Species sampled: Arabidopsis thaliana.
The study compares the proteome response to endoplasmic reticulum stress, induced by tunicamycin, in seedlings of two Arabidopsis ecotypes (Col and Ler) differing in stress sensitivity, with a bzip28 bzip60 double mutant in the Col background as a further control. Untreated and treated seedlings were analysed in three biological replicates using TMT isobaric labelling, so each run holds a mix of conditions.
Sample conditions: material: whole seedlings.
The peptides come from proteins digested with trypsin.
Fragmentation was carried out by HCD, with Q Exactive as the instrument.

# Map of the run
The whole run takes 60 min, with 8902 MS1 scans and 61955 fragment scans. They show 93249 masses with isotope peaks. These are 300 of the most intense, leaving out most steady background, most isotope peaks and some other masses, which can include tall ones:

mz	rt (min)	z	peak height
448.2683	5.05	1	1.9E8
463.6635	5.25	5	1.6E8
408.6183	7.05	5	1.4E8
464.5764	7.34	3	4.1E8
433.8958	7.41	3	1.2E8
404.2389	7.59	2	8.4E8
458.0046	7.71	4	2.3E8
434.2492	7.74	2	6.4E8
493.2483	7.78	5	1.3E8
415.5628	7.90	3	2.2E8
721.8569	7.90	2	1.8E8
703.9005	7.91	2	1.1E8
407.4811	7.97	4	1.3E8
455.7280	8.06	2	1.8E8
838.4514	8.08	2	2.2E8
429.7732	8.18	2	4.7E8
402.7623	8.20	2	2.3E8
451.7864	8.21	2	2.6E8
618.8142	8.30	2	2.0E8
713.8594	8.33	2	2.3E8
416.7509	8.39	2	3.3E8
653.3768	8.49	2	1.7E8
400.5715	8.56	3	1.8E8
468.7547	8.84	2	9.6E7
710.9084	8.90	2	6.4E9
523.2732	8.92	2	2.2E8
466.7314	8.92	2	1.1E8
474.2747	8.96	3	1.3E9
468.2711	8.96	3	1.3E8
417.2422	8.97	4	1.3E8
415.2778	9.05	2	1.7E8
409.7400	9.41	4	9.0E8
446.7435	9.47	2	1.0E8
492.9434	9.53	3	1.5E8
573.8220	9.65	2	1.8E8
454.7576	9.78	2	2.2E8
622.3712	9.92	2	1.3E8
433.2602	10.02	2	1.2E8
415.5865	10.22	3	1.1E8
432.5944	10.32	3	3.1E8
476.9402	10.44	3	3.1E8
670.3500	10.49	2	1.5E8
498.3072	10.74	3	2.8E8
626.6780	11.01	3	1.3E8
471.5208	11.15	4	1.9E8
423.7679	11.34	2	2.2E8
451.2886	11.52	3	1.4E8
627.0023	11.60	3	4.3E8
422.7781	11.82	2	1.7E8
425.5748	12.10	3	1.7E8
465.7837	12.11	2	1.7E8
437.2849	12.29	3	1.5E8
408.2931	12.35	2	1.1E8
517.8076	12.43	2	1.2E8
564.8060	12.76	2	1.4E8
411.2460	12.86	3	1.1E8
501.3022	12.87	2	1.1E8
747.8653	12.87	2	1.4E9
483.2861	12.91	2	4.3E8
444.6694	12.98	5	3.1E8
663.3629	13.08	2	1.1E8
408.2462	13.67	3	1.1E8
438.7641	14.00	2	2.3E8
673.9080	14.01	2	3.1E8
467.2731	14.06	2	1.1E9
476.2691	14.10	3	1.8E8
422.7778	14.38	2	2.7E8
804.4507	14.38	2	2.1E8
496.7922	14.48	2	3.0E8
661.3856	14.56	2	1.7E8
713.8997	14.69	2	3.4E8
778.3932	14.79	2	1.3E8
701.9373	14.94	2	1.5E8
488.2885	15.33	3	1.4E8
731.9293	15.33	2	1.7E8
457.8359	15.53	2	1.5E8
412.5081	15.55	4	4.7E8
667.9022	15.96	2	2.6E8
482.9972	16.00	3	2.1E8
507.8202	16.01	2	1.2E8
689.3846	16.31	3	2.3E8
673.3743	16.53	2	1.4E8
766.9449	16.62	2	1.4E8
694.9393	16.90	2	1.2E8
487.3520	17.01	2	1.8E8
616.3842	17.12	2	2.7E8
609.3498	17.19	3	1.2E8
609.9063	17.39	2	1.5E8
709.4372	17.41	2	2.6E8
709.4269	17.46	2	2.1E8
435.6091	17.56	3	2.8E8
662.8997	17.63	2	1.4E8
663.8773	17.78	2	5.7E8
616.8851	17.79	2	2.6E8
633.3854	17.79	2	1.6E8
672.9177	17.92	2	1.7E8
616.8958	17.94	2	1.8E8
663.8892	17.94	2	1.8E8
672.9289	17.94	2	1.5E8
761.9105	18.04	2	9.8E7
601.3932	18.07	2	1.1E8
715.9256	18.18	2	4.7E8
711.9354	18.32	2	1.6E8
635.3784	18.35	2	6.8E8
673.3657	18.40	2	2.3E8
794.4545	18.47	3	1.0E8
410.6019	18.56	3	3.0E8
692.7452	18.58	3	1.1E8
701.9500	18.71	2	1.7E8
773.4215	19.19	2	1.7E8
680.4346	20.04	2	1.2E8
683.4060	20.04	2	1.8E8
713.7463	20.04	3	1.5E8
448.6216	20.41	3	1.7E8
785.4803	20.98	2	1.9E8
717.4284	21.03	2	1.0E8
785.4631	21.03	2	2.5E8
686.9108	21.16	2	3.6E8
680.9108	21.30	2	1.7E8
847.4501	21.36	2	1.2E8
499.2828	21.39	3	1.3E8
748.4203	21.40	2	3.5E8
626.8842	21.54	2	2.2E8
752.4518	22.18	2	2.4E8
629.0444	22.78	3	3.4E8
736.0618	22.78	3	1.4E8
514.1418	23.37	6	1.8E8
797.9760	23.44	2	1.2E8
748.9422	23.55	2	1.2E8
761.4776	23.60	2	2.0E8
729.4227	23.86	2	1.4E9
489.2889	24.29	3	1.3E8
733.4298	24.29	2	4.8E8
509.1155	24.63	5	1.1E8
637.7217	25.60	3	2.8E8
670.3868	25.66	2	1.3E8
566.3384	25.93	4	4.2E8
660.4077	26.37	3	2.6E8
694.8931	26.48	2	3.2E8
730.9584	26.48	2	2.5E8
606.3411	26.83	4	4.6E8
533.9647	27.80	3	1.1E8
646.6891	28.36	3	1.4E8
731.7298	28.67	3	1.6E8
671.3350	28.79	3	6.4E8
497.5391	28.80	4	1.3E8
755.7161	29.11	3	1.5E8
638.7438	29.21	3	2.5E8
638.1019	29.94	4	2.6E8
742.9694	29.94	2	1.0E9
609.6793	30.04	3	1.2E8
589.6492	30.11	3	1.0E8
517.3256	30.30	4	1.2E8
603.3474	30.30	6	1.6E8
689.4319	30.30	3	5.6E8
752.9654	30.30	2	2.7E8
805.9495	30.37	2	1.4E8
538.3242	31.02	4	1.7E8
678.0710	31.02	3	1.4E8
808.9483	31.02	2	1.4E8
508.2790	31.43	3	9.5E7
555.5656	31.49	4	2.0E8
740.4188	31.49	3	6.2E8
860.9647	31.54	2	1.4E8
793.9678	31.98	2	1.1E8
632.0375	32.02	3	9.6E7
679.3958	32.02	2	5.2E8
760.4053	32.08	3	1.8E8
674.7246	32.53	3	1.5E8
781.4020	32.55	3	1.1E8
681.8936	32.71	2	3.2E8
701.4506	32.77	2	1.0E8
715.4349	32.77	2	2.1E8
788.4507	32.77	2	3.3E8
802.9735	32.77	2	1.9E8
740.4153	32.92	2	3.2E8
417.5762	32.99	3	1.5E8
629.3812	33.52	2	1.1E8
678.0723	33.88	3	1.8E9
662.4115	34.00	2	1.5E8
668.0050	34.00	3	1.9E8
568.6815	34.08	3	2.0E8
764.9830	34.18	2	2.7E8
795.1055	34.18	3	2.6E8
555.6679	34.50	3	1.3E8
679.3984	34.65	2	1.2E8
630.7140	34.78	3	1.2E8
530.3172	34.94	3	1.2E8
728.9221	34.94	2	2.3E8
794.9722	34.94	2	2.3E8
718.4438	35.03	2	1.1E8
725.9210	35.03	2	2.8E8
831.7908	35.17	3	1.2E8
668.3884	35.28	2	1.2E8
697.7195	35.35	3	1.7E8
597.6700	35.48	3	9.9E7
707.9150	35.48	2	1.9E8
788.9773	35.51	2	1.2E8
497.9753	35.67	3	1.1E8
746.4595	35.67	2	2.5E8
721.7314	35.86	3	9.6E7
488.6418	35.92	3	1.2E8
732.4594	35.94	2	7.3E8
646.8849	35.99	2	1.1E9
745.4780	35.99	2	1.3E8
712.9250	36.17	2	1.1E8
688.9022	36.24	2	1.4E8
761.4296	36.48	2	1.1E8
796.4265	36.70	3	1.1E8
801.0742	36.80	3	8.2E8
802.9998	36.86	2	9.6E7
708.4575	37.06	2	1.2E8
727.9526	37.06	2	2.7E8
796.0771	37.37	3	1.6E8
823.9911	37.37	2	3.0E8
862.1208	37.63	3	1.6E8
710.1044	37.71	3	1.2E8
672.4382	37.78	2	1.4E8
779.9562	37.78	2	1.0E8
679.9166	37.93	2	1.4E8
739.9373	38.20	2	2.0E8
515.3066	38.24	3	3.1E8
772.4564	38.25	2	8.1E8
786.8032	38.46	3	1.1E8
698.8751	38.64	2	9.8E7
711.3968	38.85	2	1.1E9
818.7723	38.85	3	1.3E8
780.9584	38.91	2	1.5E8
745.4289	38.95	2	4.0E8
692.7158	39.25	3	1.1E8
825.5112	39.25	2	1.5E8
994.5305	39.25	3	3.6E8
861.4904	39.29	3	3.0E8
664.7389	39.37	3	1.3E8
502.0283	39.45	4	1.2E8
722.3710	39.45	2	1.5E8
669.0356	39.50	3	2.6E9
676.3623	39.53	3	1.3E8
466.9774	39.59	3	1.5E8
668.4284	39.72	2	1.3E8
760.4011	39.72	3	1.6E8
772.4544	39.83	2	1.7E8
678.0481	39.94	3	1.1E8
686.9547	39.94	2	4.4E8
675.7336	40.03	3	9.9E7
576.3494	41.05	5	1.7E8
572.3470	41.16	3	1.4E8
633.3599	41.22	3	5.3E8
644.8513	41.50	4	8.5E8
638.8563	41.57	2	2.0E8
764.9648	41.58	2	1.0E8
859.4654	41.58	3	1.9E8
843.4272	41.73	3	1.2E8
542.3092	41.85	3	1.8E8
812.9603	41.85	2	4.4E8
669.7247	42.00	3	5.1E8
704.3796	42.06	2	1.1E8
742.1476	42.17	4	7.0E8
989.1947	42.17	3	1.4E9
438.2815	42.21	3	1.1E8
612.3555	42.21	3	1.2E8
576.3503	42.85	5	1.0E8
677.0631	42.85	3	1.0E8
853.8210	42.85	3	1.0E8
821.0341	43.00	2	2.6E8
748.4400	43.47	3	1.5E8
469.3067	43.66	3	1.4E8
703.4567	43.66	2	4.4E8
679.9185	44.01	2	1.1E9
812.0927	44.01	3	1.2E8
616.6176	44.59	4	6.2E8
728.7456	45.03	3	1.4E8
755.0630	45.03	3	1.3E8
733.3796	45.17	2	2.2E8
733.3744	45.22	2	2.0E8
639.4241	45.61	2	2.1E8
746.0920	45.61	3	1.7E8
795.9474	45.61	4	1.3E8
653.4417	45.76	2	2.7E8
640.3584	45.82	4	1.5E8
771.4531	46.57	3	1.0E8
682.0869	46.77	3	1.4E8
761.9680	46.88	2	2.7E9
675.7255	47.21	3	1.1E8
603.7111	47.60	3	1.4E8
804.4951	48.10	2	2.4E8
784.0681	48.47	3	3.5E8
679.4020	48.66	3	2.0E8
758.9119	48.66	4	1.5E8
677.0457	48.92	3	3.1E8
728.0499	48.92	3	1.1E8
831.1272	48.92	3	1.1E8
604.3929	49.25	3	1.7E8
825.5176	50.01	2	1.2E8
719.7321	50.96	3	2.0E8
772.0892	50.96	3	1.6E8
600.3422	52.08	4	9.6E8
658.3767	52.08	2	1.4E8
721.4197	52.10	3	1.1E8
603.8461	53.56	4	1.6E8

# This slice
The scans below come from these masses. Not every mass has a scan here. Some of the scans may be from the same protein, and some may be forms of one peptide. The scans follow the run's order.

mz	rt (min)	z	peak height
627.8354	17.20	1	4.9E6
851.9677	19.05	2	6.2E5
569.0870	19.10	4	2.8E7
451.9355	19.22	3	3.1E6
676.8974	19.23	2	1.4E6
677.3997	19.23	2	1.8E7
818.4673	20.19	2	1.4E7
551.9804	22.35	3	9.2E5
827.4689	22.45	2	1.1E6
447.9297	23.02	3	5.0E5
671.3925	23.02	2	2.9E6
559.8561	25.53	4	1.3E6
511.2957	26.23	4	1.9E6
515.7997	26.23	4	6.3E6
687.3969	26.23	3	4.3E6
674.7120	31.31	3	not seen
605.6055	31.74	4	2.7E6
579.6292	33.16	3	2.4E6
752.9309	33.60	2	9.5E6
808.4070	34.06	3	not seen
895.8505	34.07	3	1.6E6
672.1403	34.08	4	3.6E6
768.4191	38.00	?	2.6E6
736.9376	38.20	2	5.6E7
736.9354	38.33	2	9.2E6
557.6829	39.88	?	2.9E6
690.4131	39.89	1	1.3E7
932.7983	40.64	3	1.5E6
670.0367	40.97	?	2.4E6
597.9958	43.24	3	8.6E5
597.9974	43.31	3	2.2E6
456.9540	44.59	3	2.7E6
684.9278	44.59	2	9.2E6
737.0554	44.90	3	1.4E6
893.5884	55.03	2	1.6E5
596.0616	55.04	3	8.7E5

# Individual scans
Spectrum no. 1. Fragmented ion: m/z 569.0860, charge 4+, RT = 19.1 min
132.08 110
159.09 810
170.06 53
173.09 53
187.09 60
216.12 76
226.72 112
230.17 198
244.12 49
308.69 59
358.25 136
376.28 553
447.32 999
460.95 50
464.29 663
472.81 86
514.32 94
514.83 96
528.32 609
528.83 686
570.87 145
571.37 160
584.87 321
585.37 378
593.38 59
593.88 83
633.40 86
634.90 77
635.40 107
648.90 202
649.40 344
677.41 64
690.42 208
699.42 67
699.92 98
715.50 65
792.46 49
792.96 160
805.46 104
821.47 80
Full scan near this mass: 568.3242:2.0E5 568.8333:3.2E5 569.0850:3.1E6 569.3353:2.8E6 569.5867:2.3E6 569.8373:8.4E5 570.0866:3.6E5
Leading candidate: [TMT6plex]-K[TMT6plex]QPDQLQTADGWAK[TMT6plex] [high, 99%]
Assignments: 376.28 -> y1, 447.32 -> y2, 633.40 -> y3, 690.42 -> y4, 805.46 -> y5, 715.50 -> b2, 358.25 -> b2^2+, 464.29 -> b4^2+, 528.32 -> b5^2+, 584.87 -> b6^2+, 648.90 -> b7^2+, 699.42 -> b8^2+, 792.46 -> b10^2+, 308.69 -> y3-17^2+, 173.09 -> int. TA, 216.12 -> int. GW-28, 244.12 -> int. GW, 159.09 -> immonium W, 230.17 -> whole tag, 528.83 -> b5^2+ iso1, 585.37 -> b6^2+ iso1, 699.92 -> b8^2+ iso1

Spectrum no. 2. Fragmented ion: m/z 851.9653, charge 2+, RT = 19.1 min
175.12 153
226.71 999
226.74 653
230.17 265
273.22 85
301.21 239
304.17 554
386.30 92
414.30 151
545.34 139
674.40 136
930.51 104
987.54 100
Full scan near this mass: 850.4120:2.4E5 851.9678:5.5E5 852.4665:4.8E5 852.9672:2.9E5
Leading candidate: [TMT6plex]-AIMEQQGVVVDER [high, 99%]
Assignments: 175.12 -> y1, 304.17 -> y2, 301.21 -> b1, 414.30 -> b2, 545.34 -> b3, 930.51 -> b6, 987.54 -> b7, 273.22 -> a1, 386.30 -> a2, 230.17 -> whole tag

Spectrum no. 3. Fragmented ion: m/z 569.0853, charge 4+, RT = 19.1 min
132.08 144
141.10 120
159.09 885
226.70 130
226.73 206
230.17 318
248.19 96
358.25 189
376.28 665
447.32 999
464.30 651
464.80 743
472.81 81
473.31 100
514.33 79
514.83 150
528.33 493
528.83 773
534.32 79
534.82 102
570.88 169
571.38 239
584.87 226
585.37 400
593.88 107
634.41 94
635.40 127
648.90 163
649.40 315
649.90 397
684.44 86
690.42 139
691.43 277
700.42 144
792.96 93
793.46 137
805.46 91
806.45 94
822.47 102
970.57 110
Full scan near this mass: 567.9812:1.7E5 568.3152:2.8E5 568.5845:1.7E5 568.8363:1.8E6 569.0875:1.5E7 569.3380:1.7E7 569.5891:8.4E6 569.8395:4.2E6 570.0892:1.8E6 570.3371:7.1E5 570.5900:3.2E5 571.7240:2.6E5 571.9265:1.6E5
Same precursor as scan 1 and at about the same time. Shared peaks include scan 1's b4^2+, b5^2+, b6^2+, b7^2+, y1, y2, y4 and y5.
Leading candidate: [TMT6plex]-K[TMT6plex]QPDQLQTADGWAK[TMT6plex] [high, 99%]
Assignments: 376.28 -> y1, 447.32 -> y2, 690.42 -> y4, 805.46 -> y5, 358.25 -> b2^2+, 464.30 -> b4^2+, 528.33 -> b5^2+, 584.87 -> b6^2+, 648.90 -> b7^2+, 159.09 -> immonium W, 230.17 -> whole tag, 464.80 -> b4^2+ iso1, 806.45 -> y5 iso1

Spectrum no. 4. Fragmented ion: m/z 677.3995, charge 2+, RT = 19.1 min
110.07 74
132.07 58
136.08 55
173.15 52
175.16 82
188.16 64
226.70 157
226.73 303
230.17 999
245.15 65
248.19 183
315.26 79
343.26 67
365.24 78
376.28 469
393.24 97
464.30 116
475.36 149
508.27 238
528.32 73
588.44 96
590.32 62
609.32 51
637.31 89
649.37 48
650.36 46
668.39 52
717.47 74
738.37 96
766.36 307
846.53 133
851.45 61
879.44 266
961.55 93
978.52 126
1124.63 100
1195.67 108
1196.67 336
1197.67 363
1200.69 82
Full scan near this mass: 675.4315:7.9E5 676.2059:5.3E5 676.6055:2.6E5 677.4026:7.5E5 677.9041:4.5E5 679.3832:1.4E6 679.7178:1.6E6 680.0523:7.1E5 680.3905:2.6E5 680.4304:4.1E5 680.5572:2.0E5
Leading candidate: [TMT6plex]-YN[Deamidated]EELVK[TMT6plex] [high, 99%]
Assignments: 376.28 -> y1, 475.36 -> y2, 588.44 -> y3, 717.47 -> y4, 846.53 -> y5, 961.55 -> y6, 393.24 -> b1, 508.27 -> b2, 637.31 -> b3, 766.36 -> b4, 879.44 -> b5, 978.52 -> b6, 365.24 -> a1, 609.32 -> a3, 738.37 -> a4, 851.45 -> a5, 668.39 -> precursor-18^2+, 136.08 -> immonium Y, 230.17 -> whole tag

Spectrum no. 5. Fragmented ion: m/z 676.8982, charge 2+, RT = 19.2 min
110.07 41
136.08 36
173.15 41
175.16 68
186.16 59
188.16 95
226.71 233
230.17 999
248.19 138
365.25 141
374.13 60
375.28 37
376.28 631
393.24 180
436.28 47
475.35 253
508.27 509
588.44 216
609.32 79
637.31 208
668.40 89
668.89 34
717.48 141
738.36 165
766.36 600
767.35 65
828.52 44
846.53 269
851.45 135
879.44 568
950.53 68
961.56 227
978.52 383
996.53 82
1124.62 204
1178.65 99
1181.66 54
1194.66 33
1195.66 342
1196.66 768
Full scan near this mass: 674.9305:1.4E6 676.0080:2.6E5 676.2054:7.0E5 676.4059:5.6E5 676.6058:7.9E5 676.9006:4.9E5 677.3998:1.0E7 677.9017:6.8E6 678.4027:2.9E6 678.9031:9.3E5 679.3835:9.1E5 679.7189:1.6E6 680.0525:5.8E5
Compared with scan 4, this peptide measures about 1.00 Da lighter. Recurring here: scan 4's b1, y1, y2, y3, y4 and y5.
Leading candidate: [TMT6plex]-YNEELVK[TMT6plex] [high, 98%]
Assignments: 376.28 -> y1, 475.35 -> y2, 588.44 -> y3, 717.48 -> y4, 846.53 -> y5, 393.24 -> b1, 828.52 -> y5-18, 365.25 -> a1, 136.08 -> immonium Y, 230.17 -> whole tag

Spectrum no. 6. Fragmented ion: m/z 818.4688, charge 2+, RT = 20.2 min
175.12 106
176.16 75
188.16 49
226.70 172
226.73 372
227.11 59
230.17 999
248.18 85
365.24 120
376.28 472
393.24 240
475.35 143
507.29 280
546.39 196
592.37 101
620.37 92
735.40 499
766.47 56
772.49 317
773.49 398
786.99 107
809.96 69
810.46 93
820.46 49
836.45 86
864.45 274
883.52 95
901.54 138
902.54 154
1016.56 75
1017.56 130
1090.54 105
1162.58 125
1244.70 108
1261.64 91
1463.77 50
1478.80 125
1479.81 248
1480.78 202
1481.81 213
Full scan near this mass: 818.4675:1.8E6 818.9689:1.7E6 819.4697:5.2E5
Leading candidate: [TMT6plex]-YNIDEPEAVK[TMT6plex] [high, 99%]
Assignments: 376.28 -> y1, 475.35 -> y2, 546.39 -> y3, 772.49 -> y5, 901.54 -> y6, 1016.56 -> y7, 393.24 -> b1, 507.29 -> b2, 620.37 -> b3, 735.40 -> b4, 864.45 -> b5, 1090.54 -> b7, 883.52 -> y6-18, 365.24 -> a1, 592.37 -> a3, 836.45 -> a5, 809.96 -> precursor-17^2+, 227.11 -> int. EP, 230.17 -> whole tag, 810.46 -> precursor-17^2+ iso1, 902.54 -> y6 iso1

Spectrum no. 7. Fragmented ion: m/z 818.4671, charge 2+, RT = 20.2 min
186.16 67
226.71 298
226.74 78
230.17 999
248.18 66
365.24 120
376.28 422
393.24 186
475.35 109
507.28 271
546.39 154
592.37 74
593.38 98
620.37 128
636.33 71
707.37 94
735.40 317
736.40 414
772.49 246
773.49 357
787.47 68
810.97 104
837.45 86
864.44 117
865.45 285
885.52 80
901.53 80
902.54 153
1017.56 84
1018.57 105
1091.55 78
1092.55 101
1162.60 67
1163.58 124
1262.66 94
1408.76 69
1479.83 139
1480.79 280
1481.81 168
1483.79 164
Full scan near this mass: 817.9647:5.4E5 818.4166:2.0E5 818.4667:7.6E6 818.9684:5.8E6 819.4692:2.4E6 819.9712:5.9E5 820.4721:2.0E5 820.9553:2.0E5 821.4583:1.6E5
The same precursor as scan 6 and at about the same time. Shared peaks include that scan's b2, b3, b4, b5, y1, y2, y3 and y5.
Leading candidate: [TMT6plex]-YNIDEPEAVK[TMT6plex] [high, 99%]
Assignments: 376.28 -> y1, 475.35 -> y2, 546.39 -> y3, 772.49 -> y5, 393.24 -> b1, 507.28 -> b2, 620.37 -> b3, 735.40 -> b4, 864.44 -> b5, 365.24 -> a1, 592.37 -> a3, 230.17 -> whole tag

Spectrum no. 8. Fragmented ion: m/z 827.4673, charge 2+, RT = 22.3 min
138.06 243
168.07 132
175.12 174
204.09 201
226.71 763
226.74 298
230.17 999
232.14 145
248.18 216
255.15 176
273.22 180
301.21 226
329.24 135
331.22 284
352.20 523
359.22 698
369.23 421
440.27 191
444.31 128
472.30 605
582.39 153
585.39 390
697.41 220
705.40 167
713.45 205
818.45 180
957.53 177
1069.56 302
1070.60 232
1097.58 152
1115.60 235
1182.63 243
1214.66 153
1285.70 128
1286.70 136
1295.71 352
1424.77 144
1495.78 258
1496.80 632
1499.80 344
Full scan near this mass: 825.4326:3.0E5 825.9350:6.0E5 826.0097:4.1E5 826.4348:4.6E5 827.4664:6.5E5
Leading candidate: [TMT6plex]-ELLQDEASVAPPR [high, 99%]
Assignments: 175.12 -> y1, 369.23 -> y3, 440.27 -> y4, 697.41 -> y7, 1182.63 -> y11, 1295.71 -> y12, 359.22 -> b1, 472.30 -> b2, 585.39 -> b3, 713.45 -> b4, 957.53 -> b6, 1115.60 -> b8, 1214.66 -> b9, 1285.70 -> b10, 255.15 -> y2-17, 352.20 -> y3-17, 1097.58 -> b8-18, 331.22 -> a1, 444.31 -> a2, 230.17 -> whole tag, 1286.70 -> b10 iso1

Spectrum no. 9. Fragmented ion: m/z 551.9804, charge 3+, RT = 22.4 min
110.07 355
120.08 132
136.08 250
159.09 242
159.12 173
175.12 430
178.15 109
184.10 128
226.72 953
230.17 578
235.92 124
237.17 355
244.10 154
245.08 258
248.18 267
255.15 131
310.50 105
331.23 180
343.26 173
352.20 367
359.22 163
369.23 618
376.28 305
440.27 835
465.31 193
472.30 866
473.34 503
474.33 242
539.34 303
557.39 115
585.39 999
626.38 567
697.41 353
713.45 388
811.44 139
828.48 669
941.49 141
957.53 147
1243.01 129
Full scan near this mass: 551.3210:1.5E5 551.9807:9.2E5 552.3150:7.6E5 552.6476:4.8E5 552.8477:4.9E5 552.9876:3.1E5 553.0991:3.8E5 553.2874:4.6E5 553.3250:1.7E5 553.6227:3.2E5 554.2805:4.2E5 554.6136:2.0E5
The same neutral mass as scan 8, at another charge and at about the same time. The peaks in common include that scan's b2, b3, b4, b6, y1, y3, y4 and y7.
Leading candidate: [TMT6plex]-ELLQDEASVAPPR [high, 99%]
Assignments: 175.12 -> y1, 369.23 -> y3, 440.27 -> y4, 539.34 -> y5, 626.38 -> y6, 697.41 -> y7, 941.49 -> y9, 359.22 -> b1, 472.30 -> b2, 585.39 -> b3, 713.45 -> b4, 828.48 -> b5, 957.53 -> b6, 255.15 -> y2-17, 352.20 -> y3-17, 811.44 -> b5-17, 331.23 -> a1, 557.39 -> a3, 244.10 -> int. QD, 245.08 -> int. DE, 230.17 -> whole tag

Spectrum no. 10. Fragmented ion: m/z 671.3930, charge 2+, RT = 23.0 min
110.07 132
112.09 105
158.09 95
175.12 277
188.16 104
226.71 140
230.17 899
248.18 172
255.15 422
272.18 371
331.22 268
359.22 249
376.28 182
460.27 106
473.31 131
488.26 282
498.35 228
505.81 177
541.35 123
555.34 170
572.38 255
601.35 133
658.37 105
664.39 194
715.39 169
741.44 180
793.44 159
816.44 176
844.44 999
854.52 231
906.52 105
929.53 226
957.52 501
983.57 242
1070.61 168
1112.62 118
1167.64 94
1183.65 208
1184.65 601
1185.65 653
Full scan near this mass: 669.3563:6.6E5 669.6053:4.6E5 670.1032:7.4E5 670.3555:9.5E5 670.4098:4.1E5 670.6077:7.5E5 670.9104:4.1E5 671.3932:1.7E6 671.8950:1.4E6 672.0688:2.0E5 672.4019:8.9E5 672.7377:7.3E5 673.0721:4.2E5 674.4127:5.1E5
Leading candidate: [TMT6plex]-EELGGEIIPR [high, 99%]
Assignments: 175.12 -> y1, 272.18 -> y2, 498.35 -> y4, 741.44 -> y7, 854.52 -> y8, 983.57 -> y9, 359.22 -> b1, 488.26 -> b2, 601.35 -> b3, 658.37 -> b4, 715.39 -> b5, 844.44 -> b6, 957.52 -> b7, 1070.61 -> b8, 158.09 -> y1-17, 255.15 -> y2-17, 331.22 -> a1, 460.27 -> a2, 816.44 -> a6, 929.53 -> a7, 112.09 -> immonium R-17, 230.17 -> whole tag

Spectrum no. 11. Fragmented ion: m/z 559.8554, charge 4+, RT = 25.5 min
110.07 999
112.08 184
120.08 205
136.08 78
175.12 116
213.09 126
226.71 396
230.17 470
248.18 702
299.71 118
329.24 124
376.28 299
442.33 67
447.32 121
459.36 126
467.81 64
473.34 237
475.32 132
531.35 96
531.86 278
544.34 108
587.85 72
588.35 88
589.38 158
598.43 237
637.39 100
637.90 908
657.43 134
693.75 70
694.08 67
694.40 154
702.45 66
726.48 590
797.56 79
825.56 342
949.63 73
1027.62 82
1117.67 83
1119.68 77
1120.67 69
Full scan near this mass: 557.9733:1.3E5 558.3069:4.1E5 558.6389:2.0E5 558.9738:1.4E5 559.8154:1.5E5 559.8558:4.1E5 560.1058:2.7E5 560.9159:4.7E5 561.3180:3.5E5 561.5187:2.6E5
Leading candidate: [TMT6plex]-FSGSVK[TMT6plex]LPHVPRPK[TMT6plex] [medium, 70%]
Assignments: 376.28 -> y1, 473.34 -> y2, 726.48 -> y4, 825.56 -> y5, 589.38 -> b7^2+, 637.90 -> b8^2+, 110.07 -> immonium H, 120.08 -> immonium F, 230.17 -> whole tag

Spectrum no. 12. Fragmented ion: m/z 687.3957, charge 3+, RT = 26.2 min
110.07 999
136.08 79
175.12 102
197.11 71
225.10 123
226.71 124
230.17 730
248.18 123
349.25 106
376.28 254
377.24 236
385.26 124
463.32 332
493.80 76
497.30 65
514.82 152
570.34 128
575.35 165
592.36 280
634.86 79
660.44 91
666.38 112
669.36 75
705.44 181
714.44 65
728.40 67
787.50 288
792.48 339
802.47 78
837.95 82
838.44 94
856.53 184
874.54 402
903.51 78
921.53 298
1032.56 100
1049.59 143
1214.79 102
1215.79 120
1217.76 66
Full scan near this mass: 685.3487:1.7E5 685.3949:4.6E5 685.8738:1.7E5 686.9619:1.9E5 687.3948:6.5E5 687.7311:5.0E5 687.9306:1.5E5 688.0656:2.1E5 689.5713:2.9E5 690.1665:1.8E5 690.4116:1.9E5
Leading candidate: [TMT6plex]-FPTLVSHQESLESK[TMT6plex] [high, 99%]
Assignments: 376.28 -> y1, 463.32 -> y2, 592.36 -> y3, 705.44 -> y4, 792.48 -> y5, 921.53 -> y6, 1049.59 -> y7, 377.24 -> b1, 575.35 -> b3, 787.50 -> b5, 874.54 -> b6, 570.34 -> b8^2+, 634.86 -> b9^2+, 903.51 -> y6-18, 1032.56 -> y7-17, 856.53 -> b6-18, 497.30 -> b7-18^2+, 669.36 -> b10-18^2+, 349.25 -> a1, 197.11 -> int. SH-28, 225.10 -> int. SH, 110.07 -> immonium H, 230.17 -> whole tag

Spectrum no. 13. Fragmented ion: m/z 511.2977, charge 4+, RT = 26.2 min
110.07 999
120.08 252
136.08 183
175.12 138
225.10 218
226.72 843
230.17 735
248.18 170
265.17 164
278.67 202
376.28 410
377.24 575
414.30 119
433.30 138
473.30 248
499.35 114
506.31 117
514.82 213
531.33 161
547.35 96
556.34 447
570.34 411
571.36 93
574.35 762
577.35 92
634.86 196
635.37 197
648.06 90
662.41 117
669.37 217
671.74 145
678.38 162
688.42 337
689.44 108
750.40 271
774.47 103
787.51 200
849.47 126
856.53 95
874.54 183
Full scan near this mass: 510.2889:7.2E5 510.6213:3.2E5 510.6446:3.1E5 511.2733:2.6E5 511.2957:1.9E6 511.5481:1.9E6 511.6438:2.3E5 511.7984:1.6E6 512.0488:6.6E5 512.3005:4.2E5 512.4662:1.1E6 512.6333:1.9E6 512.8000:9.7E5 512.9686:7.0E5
Leading candidate: [TMT6plex]-FPTLVSHQESLES[Dehydrated]K[TMT6plex] [low, 50%] / [TMT6plex]-FPTLVSHQESLE[Dehydrated]SK[TMT6plex] [low, 40%]
Assignments, taking the likeliest candidate: 376.28 -> y1, 574.35 -> y3, 774.47 -> y5, 377.24 -> b1, 787.51 -> b5, 874.54 -> b6, 506.31 -> b7^2+, 570.34 -> b8^2+, 634.86 -> b9^2+, 678.38 -> b10^2+, 556.34 -> y3-18, 278.67 -> y3-18^2+, 856.53 -> b6-18, 669.37 -> b10-18^2+, 547.35 -> a3, 225.10 -> int. SH, 635.37 -> int. PTLVSH, 110.07 -> immonium H, 120.08 -> immonium F, 230.17 -> whole tag

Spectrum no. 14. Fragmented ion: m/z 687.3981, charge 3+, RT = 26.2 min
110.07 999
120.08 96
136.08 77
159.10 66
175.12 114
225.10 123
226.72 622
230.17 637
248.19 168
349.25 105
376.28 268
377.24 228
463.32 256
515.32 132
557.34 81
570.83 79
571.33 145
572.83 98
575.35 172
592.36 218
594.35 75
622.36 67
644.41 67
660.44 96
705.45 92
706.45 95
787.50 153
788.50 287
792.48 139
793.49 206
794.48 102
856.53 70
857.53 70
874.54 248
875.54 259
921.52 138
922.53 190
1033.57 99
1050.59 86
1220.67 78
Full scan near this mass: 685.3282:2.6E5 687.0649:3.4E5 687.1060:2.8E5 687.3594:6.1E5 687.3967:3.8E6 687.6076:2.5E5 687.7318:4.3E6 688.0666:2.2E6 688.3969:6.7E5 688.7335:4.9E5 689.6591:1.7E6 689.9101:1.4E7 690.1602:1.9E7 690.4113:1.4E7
The same precursor as scan 12 and at about the same time. Recurring here: scan 12's b5, b6, y1, y2, y3, y4, y5 and y6.
Leading candidate: [TMT6plex]-FPTLVSHQESLESK[TMT6plex] [high, 99%]
Assignments: 376.28 -> y1, 463.32 -> y2, 592.36 -> y3, 705.45 -> y4, 792.48 -> y5, 921.52 -> y6, 377.24 -> b1, 575.35 -> b3, 787.50 -> b5, 874.54 -> b6, 557.34 -> b3-18, 856.53 -> b6-18, 349.25 -> a1, 225.10 -> int. SH, 110.07 -> immonium H, 120.08 -> immonium F, 230.17 -> whole tag, 857.53 -> b6-18 iso1, 875.54 -> b6 iso1

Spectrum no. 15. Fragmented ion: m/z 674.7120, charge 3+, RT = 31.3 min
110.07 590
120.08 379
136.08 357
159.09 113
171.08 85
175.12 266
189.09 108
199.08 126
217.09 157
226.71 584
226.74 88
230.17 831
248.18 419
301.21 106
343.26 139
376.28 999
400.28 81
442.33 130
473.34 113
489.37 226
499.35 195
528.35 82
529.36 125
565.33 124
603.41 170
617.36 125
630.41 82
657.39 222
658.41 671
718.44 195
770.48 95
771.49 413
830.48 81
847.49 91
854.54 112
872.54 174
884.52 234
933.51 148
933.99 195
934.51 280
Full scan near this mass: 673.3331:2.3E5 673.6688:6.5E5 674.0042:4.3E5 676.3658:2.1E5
Leading candidate: [TMT6plex]-IVSELTSESEDNLK[TMT6plex] [high, 99%]
Assignments: 376.28 -> y1, 489.37 -> y2, 603.41 -> y3, 718.44 -> y4, 847.49 -> y5, 934.51 -> y6, 343.26 -> b1, 442.33 -> b2, 529.36 -> b3, 658.41 -> b4, 771.49 -> b5, 872.54 -> b6, 854.54 -> b6-18, 630.41 -> a4, 230.17 -> whole tag

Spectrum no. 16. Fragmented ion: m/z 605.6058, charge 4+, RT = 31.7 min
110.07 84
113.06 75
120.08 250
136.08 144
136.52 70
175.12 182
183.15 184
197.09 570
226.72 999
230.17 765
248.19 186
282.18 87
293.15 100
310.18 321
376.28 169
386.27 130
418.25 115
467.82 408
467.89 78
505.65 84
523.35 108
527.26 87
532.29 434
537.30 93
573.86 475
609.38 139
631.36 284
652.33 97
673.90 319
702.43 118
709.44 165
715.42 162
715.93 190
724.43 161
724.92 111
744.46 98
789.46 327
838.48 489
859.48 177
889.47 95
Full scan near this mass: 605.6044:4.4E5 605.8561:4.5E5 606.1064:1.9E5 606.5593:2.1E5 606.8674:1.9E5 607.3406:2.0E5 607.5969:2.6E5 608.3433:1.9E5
Leading candidate: [TMT6plex]-YALK[TMT6plex]PDAETLDIVNTAAR [high, 99%]
Assignments: 175.12 -> y1, 418.25 -> y4, 532.29 -> y5, 631.36 -> y6, 744.46 -> y7, 859.48 -> y8, 537.30 -> y10^2+, 467.82 -> b4^2+, 573.86 -> b6^2+, 609.38 -> b7^2+, 673.90 -> b8^2+, 724.43 -> b9^2+, 838.48 -> b11^2+, 715.42 -> b9-18^2+, 715.93 -> b9-17^2+, 136.08 -> immonium Y, 230.17 -> whole tag, 724.92 -> b9^2+ iso1

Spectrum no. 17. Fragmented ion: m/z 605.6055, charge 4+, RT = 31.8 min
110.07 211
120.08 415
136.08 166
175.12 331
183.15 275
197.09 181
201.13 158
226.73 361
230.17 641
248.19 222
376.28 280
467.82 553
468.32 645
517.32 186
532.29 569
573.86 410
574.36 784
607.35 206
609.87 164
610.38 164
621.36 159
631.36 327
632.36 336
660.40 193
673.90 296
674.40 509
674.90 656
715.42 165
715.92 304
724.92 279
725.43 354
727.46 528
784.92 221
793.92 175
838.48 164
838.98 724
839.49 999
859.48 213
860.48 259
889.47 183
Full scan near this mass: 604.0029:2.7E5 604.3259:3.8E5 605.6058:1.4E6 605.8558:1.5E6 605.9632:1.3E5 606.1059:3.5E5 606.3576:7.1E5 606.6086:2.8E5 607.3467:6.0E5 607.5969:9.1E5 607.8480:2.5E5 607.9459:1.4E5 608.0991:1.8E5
The same precursor as scan 16 and at about the same time. Shared peaks include scan 16's b4^2+, b6^2+, b8^2+, b11^2+, y1, y5, y6 and y8.
Leading candidate: [TMT6plex]-YALK[TMT6plex]PDAETLDIVNTAAR [fairly high, 90%]
Assignments: 175.12 -> y1, 532.29 -> y5, 631.36 -> y6, 859.48 -> y8, 467.82 -> b4^2+, 573.86 -> b6^2+, 673.90 -> b8^2+, 838.48 -> b11^2+, 715.42 -> b9-18^2+, 136.08 -> immonium Y, 230.17 -> whole tag, 468.32 -> b4^2+ iso1

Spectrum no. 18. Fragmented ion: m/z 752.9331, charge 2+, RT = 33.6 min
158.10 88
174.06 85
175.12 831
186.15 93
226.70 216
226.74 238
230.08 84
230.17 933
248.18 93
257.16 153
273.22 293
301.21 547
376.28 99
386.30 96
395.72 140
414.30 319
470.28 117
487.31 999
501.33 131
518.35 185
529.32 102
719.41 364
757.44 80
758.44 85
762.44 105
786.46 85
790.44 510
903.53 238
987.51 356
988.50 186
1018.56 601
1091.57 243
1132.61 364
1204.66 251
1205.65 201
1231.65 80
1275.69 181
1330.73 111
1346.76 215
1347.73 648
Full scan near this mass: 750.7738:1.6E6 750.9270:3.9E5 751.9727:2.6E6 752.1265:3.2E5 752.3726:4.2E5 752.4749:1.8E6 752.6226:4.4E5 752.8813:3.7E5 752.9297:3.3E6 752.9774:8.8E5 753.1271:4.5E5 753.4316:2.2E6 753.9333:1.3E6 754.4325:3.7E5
Leading candidate: [TMT6plex]-ALSW[Dioxidation]AIDNVVR [fairly high, 90%]
Assignments: 175.12 -> y1, 487.31 -> y4, 786.46 -> y7, 1091.57 -> y9, 1204.66 -> y10, 301.21 -> b1, 414.30 -> b2, 501.33 -> b3, 719.41 -> b4, 790.44 -> b5, 903.53 -> b6, 1018.56 -> b7, 1132.61 -> b8, 1231.65 -> b9, 1330.73 -> b10, 158.10 -> y1-17, 257.16 -> y2-17, 470.28 -> y4-17, 987.51 -> y8-17, 273.22 -> a1, 386.30 -> a2, 762.44 -> a5, 230.08 -> int. DN, 230.17 -> whole tag, 988.50 -> y8-17 iso1, 1205.65 -> y10 iso1

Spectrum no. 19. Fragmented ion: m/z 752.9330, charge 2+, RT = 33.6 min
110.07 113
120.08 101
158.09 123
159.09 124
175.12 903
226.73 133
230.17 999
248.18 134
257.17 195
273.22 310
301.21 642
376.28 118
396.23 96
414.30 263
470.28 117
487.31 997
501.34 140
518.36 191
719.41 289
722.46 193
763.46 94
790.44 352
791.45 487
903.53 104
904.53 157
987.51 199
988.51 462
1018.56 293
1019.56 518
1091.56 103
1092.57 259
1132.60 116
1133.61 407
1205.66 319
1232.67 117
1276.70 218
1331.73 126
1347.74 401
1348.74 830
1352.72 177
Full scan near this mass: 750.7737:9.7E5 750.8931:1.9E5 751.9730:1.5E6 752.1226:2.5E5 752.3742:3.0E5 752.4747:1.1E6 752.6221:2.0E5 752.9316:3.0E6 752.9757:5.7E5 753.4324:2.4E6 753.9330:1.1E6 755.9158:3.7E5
Same precursor as scan 18 and at about the same time. The peaks in common include scan 18's b4, b5, b6, b7, b8, y1, y4 and y9.
Leading candidate: [TMT6plex]-ALSW[Dioxidation]AIDNVVR [fairly high, 90%]
Assignments: 175.12 -> y1, 487.31 -> y4, 1091.56 -> y9, 301.21 -> b1, 414.30 -> b2, 501.34 -> b3, 719.41 -> b4, 790.44 -> b5, 903.53 -> b6, 1018.56 -> b7, 1132.60 -> b8, 158.09 -> y1-17, 257.17 -> y2-17, 470.28 -> y4-17, 987.51 -> y8-17, 273.22 -> a1, 159.09 -> immonium W, 230.17 -> whole tag

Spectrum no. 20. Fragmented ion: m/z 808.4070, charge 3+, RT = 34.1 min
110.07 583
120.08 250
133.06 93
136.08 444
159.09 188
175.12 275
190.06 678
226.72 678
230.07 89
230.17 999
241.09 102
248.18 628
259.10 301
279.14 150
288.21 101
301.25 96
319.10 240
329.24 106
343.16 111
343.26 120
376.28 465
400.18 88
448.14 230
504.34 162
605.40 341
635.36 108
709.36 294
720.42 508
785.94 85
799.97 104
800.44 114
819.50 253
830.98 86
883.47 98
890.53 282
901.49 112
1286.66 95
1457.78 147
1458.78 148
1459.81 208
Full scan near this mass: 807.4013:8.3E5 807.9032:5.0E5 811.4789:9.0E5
Leading candidate: [Acetyl]-M[Oxidation]EEITEGVNNMNLAVDTQK[TMT6plex] [high, 99%]
Assignments: 376.28 -> y1, 504.34 -> y2, 605.40 -> y3, 720.42 -> y4, 819.50 -> y5, 890.53 -> y6, 190.06 -> b1, 319.10 -> b2, 448.14 -> b3, 1458.78 -> y11-18, 230.17 -> whole tag, 1459.81 -> y11-18 iso1

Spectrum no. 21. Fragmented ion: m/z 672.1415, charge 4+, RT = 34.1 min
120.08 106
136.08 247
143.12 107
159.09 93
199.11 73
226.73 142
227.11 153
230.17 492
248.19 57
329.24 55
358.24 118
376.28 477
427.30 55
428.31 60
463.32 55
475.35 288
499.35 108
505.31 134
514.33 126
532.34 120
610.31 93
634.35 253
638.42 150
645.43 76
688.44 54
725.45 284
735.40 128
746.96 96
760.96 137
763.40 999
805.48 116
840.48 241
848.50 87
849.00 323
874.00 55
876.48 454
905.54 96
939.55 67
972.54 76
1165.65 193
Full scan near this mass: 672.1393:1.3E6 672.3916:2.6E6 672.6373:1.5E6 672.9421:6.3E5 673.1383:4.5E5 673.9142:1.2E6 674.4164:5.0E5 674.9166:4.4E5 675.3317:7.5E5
Leading candidate: [TMT6plex]-QFEEILSSK[TMT6plex]PEVN[Deamidated]SYVK[TMT6plex] [high, 99%]
Assignments: 376.28 -> y1, 475.35 -> y2, 638.42 -> y3, 725.45 -> y4, 840.48 -> y5, 939.55 -> y6, 1165.65 -> y8, 805.48 -> y10^2+, 849.00 -> y11^2+, 905.54 -> y12^2+, 358.24 -> b1, 505.31 -> b2, 634.35 -> b3, 763.40 -> b4, 876.48 -> b5, 760.96 -> b9^2+, 874.00 -> b11^2+, 972.54 -> b6-17, 735.40 -> a4, 199.11 -> int. PE-28, 227.11 -> int. PE, 514.33 -> int. SSK[TMT6plex]-18, 532.34 -> int. SSK[TMT6plex], 645.43 -> int. LSSK[TMT6plex], 120.08 -> immonium F, 136.08 -> immonium Y, 230.17 -> whole tag

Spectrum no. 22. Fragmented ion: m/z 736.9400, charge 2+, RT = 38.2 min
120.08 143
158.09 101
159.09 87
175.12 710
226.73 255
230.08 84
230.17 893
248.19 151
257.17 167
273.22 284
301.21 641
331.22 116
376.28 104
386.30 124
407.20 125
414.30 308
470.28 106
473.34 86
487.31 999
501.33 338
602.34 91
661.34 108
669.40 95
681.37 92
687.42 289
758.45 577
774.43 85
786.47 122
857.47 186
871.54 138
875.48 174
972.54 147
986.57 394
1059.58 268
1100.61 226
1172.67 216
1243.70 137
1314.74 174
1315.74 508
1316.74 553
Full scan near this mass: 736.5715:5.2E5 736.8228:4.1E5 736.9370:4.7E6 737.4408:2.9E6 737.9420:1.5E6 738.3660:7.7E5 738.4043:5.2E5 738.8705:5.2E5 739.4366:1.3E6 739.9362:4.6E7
Against scan 19, this peptide measures about 31.99 Da lighter. Shared peaks include that scan's b1, b2, b3, y1 and y4. Shifted by that mass: scan 19's b4 to 687.42, b5 to 758.45, b6 to 871.54, b7 to 986.57, b8 to 1100.61.
Leading candidate: [TMT6plex]-ALSWAIDNVVR [high, 99%]
Assignments: 175.12 -> y1, 487.31 -> y4, 602.34 -> y5, 786.47 -> y7, 972.54 -> y8, 1059.58 -> y9, 1172.67 -> y10, 301.21 -> b1, 414.30 -> b2, 501.33 -> b3, 687.42 -> b4, 758.45 -> b5, 871.54 -> b6, 986.57 -> b7, 1100.61 -> b8, 158.09 -> y1-17, 257.17 -> y2-17, 470.28 -> y4-17, 669.40 -> b4-18, 273.22 -> a1, 386.30 -> a2, 473.34 -> a3, 230.08 -> int. DN, 159.09 -> immonium W, 230.17 -> whole tag

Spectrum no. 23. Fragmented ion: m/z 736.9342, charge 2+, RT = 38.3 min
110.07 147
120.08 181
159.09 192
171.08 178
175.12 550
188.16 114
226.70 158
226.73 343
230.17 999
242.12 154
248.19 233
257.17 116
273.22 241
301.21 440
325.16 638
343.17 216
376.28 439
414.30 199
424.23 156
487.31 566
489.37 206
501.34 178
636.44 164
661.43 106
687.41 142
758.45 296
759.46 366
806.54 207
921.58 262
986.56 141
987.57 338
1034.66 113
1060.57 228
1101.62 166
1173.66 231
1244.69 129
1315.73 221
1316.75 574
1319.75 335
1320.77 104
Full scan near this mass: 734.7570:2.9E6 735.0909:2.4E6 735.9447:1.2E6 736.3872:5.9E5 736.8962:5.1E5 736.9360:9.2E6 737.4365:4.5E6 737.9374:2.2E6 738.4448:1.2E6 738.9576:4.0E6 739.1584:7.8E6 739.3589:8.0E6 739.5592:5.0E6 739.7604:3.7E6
The same precursor as scan 22 and at about the same time. Recurring here: that scan's b1, b2, b3, b4, b5, b7, y1 and y4.
Leading candidate: [TMT6plex]-ALSWAIDNVVR [high, 99%]
Assignments: 175.12 -> y1, 487.31 -> y4, 301.21 -> b1, 414.30 -> b2, 501.34 -> b3, 687.41 -> b4, 758.45 -> b5, 986.56 -> b7, 257.17 -> y2-17, 273.22 -> a1, 343.17 -> int. IDN, 159.09 -> immonium W, 230.17 -> whole tag

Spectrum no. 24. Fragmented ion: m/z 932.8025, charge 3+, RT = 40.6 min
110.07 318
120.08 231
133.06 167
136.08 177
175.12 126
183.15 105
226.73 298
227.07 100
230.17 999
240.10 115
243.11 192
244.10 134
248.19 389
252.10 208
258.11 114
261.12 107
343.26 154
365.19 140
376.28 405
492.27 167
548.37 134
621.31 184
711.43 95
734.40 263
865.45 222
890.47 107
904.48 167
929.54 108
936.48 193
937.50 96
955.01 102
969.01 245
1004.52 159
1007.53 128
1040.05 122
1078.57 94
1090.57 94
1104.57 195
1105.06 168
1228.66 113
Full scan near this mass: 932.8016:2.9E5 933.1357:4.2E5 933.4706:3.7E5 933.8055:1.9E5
Leading candidate: [TMT6plex]-FDELMAAANEEK[TMT6plex]EAAEAQEQN [high, 99%]
Assignments: 133.06 -> y1, 261.12 -> y2, 492.27 -> b2, 621.31 -> b3, 734.40 -> b4, 865.45 -> b5, 936.48 -> b6, 1007.53 -> b7, 1078.57 -> b8, 904.48 -> b12^2+, 969.01 -> b13^2+, 1004.52 -> b14^2+, 1040.05 -> b15^2+, 1104.57 -> b16^2+, 243.11 -> y2-18, 244.10 -> y2-17, 120.08 -> immonium F, 230.17 -> whole tag, 937.50 -> b6 iso1, 1105.06 -> b16^2+ iso1

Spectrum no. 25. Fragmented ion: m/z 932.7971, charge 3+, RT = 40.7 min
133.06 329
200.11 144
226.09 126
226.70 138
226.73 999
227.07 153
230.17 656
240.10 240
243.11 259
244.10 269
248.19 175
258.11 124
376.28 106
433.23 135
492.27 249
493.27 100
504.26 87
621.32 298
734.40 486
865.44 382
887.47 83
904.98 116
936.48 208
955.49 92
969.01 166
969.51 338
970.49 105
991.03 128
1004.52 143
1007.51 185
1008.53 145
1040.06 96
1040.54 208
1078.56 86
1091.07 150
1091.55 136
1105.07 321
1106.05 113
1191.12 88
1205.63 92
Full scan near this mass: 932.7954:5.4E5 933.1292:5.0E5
The same precursor as scan 24 and at about the same time. The peaks in common include scan 24's b5, b6, b7, b8, b13^2+, b14^2+, b15^2+ and y1.
Leading candidate: [TMT6plex]-FDELMAAANEEK[TMT6plex]EAAEAQEQN [high, 99%]
Assignments: 133.06 -> y1, 492.27 -> b2, 621.32 -> b3, 734.40 -> b4, 865.44 -> b5, 936.48 -> b6, 1007.51 -> b7, 1078.56 -> b8, 969.01 -> b13^2+, 1004.52 -> b14^2+, 1040.06 -> b15^2+, 243.11 -> y2-18, 244.10 -> y2-17, 230.17 -> whole tag, 969.51 -> b13^2+ iso1, 1008.53 -> b7 iso1

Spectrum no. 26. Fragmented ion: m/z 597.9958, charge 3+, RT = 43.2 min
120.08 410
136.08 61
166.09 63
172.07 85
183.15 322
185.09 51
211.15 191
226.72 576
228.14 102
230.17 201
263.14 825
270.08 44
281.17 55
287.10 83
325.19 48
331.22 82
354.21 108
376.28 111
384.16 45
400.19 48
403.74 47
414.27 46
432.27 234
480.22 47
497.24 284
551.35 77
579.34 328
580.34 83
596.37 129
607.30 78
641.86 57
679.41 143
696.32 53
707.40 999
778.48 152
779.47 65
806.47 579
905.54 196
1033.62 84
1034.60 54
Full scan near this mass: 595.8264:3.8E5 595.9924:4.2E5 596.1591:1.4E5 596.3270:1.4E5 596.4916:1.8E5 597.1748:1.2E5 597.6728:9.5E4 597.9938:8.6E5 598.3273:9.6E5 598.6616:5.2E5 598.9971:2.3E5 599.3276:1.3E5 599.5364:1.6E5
Leading candidate: [TMT6plex]-TTFQVVQPINGDPF [high, 99%]
Assignments: 166.09 -> y1, 263.14 -> y2, 331.22 -> b1, 432.27 -> b2, 579.34 -> b3, 707.40 -> b4, 806.47 -> b5, 905.54 -> b6, 414.27 -> b2-18, 679.41 -> a4, 778.48 -> a5, 172.07 -> int. NG, 183.15 -> int. PI-28, 211.15 -> int. PI, 228.14 -> int. QV, 287.10 -> int. NGD, 325.19 -> int. VQP, 384.16 -> int. NGDP, 400.19 -> int. INGD, 497.24 -> int. PINGD, 120.08 -> immonium F, 230.17 -> whole tag, 580.34 -> b3 iso1

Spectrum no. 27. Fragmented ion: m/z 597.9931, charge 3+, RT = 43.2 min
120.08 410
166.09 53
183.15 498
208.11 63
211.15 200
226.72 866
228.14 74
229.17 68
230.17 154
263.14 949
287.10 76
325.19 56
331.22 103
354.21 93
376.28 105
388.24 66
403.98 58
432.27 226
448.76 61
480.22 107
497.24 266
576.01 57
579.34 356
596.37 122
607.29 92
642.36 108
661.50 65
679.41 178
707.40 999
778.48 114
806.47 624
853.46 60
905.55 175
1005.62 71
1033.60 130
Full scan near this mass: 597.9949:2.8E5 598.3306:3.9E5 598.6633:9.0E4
The same precursor as scan 26 and at about the same time. Shared peaks include that scan's b1, b2, b3, b4, b5, b6, y1 and y2.
Leading candidate: [TMT6plex]-TTFQVVQPINGDPF [high, 99%]
Assignments: 166.09 -> y1, 263.14 -> y2, 331.22 -> b1, 432.27 -> b2, 579.34 -> b3, 707.40 -> b4, 806.47 -> b5, 905.55 -> b6, 1033.60 -> b7, 679.41 -> a4, 778.48 -> a5, 1005.62 -> a7, 183.15 -> int. PI-28, 211.15 -> int. PI, 228.14 -> int. QV, 287.10 -> int. NGD, 325.19 -> int. VQP, 497.24 -> int. PINGD, 120.08 -> immonium F, 230.17 -> whole tag

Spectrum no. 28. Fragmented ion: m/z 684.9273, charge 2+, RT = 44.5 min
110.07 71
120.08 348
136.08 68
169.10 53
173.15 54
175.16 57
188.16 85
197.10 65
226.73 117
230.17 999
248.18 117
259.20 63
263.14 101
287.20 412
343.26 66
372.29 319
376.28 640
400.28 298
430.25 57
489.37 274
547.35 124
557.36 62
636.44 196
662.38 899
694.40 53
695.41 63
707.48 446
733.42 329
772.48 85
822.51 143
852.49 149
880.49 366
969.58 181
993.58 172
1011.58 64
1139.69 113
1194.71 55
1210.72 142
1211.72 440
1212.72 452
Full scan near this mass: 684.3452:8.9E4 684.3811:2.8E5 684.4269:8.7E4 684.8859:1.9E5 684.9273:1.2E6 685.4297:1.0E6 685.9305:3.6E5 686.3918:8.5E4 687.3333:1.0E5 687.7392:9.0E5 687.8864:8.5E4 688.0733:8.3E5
Leading candidate: [TMT6plex]-GIFDAFLK[TMT6plex] [high, 99%]
Assignments: 376.28 -> y1, 489.37 -> y2, 636.44 -> y3, 707.48 -> y4, 822.51 -> y5, 969.58 -> y6, 287.20 -> b1, 400.28 -> b2, 547.35 -> b3, 662.38 -> b4, 733.42 -> b5, 880.49 -> b6, 993.58 -> b7, 259.20 -> a1, 372.29 -> a2, 852.49 -> a6, 120.08 -> immonium F, 230.17 -> whole tag

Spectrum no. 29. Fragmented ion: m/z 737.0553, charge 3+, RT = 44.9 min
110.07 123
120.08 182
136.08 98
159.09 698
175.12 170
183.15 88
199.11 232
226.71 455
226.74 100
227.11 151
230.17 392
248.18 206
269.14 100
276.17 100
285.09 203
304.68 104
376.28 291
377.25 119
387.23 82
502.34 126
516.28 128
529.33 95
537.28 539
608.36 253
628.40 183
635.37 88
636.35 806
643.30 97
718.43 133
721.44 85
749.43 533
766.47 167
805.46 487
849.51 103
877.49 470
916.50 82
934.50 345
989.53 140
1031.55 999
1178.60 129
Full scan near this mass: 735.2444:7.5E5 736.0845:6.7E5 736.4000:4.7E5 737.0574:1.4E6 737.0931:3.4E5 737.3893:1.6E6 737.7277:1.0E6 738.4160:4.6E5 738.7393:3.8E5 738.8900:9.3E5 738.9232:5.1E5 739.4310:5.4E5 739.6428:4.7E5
Leading candidate: [TMT6plex]-FC[Carbamidomethyl]VLQWDPESSELITR [high, 99%]
Assignments: 175.12 -> y1, 276.17 -> y2, 502.34 -> y4, 718.43 -> y6, 805.46 -> y7, 934.50 -> y8, 1031.55 -> y9, 516.28 -> y9^2+, 377.25 -> b1, 537.28 -> b2, 636.35 -> b3, 749.43 -> b4, 877.49 -> b5, 1178.60 -> b7, 916.50 -> y8-18, 608.36 -> a3, 721.44 -> a4, 849.51 -> a5, 199.11 -> int. PE-28, 227.11 -> int. PE, 643.30 -> int. PESSEL, 120.08 -> immonium F, 159.09 -> immonium W, 230.17 -> whole tag

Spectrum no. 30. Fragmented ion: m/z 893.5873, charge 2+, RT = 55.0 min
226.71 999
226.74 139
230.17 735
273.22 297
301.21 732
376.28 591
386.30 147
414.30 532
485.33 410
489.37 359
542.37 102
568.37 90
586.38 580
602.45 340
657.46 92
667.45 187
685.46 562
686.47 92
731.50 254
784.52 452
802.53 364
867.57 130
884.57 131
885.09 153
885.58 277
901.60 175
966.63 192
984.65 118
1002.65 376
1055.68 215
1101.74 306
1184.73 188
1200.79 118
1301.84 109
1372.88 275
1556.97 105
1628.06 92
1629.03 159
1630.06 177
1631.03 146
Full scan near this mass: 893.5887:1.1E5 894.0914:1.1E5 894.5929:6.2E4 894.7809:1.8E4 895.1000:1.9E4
Leading candidate: [TMT6plex]-AIATVVTVAEILK[TMT6plex] [high, 99%]
Assignments: 376.28 -> y1, 489.37 -> y2, 602.45 -> y3, 731.50 -> y4, 802.53 -> y5, 901.60 -> y6, 1002.65 -> y7, 1101.74 -> y8, 1200.79 -> y9, 1301.84 -> y10, 1372.88 -> y11, 301.21 -> b1, 414.30 -> b2, 485.33 -> b3, 586.38 -> b4, 685.46 -> b5, 784.52 -> b6, 885.58 -> b7, 984.65 -> b8, 1055.68 -> b9, 1184.73 -> b10, 542.37 -> y8-18^2+, 568.37 -> b4-18, 667.45 -> b5-18, 867.57 -> b7-18, 966.63 -> b8-18, 273.22 -> a1, 386.30 -> a2, 657.46 -> a5, 884.57 -> precursor-18^2+, 885.09 -> precursor-17^2+, 230.17 -> whole tag, 686.47 -> b5 iso1

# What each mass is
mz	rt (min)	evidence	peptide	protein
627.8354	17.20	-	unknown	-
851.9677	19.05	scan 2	[TMT6plex]-AIMEQQGVVVDER	Putative peptide transporter protein (Q8VZN7)
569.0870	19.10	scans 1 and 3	[TMT6plex]-K[TMT6plex]QPDQLQTADGWAK[TMT6plex]	PSAL
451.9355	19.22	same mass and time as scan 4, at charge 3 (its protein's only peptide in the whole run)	[TMT6plex]-YN[Deamidated]EELVK[TMT6plex]	Uncharacterized protein (A0A178U656) (rests on one peptide)
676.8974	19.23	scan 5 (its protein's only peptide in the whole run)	[TMT6plex]-YNEELVK[TMT6plex]	Uncharacterized protein (A0A178U656) (rests on one peptide)
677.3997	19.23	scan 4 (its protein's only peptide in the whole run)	[TMT6plex]-YN[Deamidated]EELVK[TMT6plex]	Uncharacterized protein (A0A178U656) (rests on one peptide)
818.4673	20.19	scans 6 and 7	[TMT6plex]-YNIDEPEAVK[TMT6plex]	Dienelactone hydrolase domain-containing protein (A0A654FBX6)
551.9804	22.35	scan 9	[TMT6plex]-ELLQDEASVAPPR	Putative peptide transporter protein (Q8VZN7)
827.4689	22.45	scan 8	[TMT6plex]-ELLQDEASVAPPR	Putative peptide transporter protein (Q8VZN7)
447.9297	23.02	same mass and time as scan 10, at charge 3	[TMT6plex]-EELGGEIIPR	DDB1A (or a close relative)
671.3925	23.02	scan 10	[TMT6plex]-EELGGEIIPR	DDB1A (or a close relative)
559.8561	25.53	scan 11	[TMT6plex]-FSGSVK[TMT6plex]LPHVPRPK[TMT6plex] (uncertain)	RPL10AC, if the peptide is right
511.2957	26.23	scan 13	[TMT6plex]-FPTLVSHQESLES[Dehydrated]K[TMT6plex] (site uncertain)	RPL10AC (or a close relative)
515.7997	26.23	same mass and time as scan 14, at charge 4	[TMT6plex]-FPTLVSHQESLESK[TMT6plex]	RPL10AC (or a close relative)
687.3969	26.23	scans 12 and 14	[TMT6plex]-FPTLVSHQESLESK[TMT6plex]	RPL10AC (or a close relative)
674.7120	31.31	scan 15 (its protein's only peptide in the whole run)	[TMT6plex]-IVSELTSESEDNLK[TMT6plex]	UBP10 (rests on one peptide)
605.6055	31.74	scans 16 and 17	[TMT6plex]-YALK[TMT6plex]PDAETLDIVNTAAR	hypothetical protein (A0A384KJY5)
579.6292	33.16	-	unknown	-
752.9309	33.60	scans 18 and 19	[TMT6plex]-ALSW[Dioxidation]AIDNVVR	hypothetical protein (A0A384KJY5)
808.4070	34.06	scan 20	[Acetyl]-M[Oxidation]EEITEGVNNMNLAVDTQK[TMT6plex]	IRP5
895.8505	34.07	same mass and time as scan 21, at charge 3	[TMT6plex]-QFEEILSSK[TMT6plex]PEVN[Deamidated]SYVK[TMT6plex]	Dienelactone hydrolase domain-containing protein (A0A654FBX6)
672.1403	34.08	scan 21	[TMT6plex]-QFEEILSSK[TMT6plex]PEVN[Deamidated]SYVK[TMT6plex]	Dienelactone hydrolase domain-containing protein (A0A654FBX6)
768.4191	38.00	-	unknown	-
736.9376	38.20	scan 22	[TMT6plex]-ALSWAIDNVVR	hypothetical protein (A0A384KJY5)
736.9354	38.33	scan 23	[TMT6plex]-ALSWAIDNVVR	hypothetical protein (A0A384KJY5)
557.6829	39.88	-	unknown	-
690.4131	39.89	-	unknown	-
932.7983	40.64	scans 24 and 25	[TMT6plex]-FDELMAAANEEK[TMT6plex]EAAEAQEQN	IRP5
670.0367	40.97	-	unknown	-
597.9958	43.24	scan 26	[TMT6plex]-TTFQVVQPINGDPF	PSAL
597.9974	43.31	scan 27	[TMT6plex]-TTFQVVQPINGDPF	PSAL
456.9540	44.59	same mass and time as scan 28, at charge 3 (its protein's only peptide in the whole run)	[TMT6plex]-GIFDAFLK[TMT6plex]	BT1 (rests on one peptide)
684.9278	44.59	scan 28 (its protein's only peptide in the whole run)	[TMT6plex]-GIFDAFLK[TMT6plex]	BT1 (rests on one peptide)
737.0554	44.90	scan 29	[TMT6plex]-FC[Carbamidomethyl]VLQWDPESSELITR	DDB1A
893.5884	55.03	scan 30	[TMT6plex]-AIATVVTVAEILK[TMT6plex]	IRP5
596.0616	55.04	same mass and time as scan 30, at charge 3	[TMT6plex]-AIATVVTVAEILK[TMT6plex]	IRP5

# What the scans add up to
- Scans 1, 3, 26 and 27: 2 peptides of Photosystem I reaction center subunit XI, chloroplastic (PSAL, Q9SUI4). These scans cover residues 57-70 and 176-189 of its 219 residues.
- Scans 2, 8 and 9: 2 peptides of Putative peptide transporter protein (At1g64500, Q8VZN7). These scans cover residues 236-248 and 262-274 of its 368 residues.
- Scans 6, 7 and 21: 2 peptides of Dienelactone hydrolase domain-containing protein (At3g23600, A0A654FBX6). These scans cover residues 183-199 and 212-221 of its 239 residues.
- Scans 10 and 29: 2 peptides of DNA damage-binding protein 1a (DDB1A, Q9M0V3). These scans cover residues 87-102 and 574-583 of its 1088 residues. 1 of the peptides could also come from a close relative.
- Scans 16, 17, 18, 19, 22 and 23: 2 peptides of hypothetical protein (At3g17020, A0A384KJY5). These scans cover residues 22-32 and 78-95 of its 163 residues.
- Scans 20, 24, 25 and 30: 3 peptides of Alba DNA/RNA-binding protein (IRP5, Q9LP53). These scans cover residues 1-19, 57-69 and 110-130 of its 130 residues.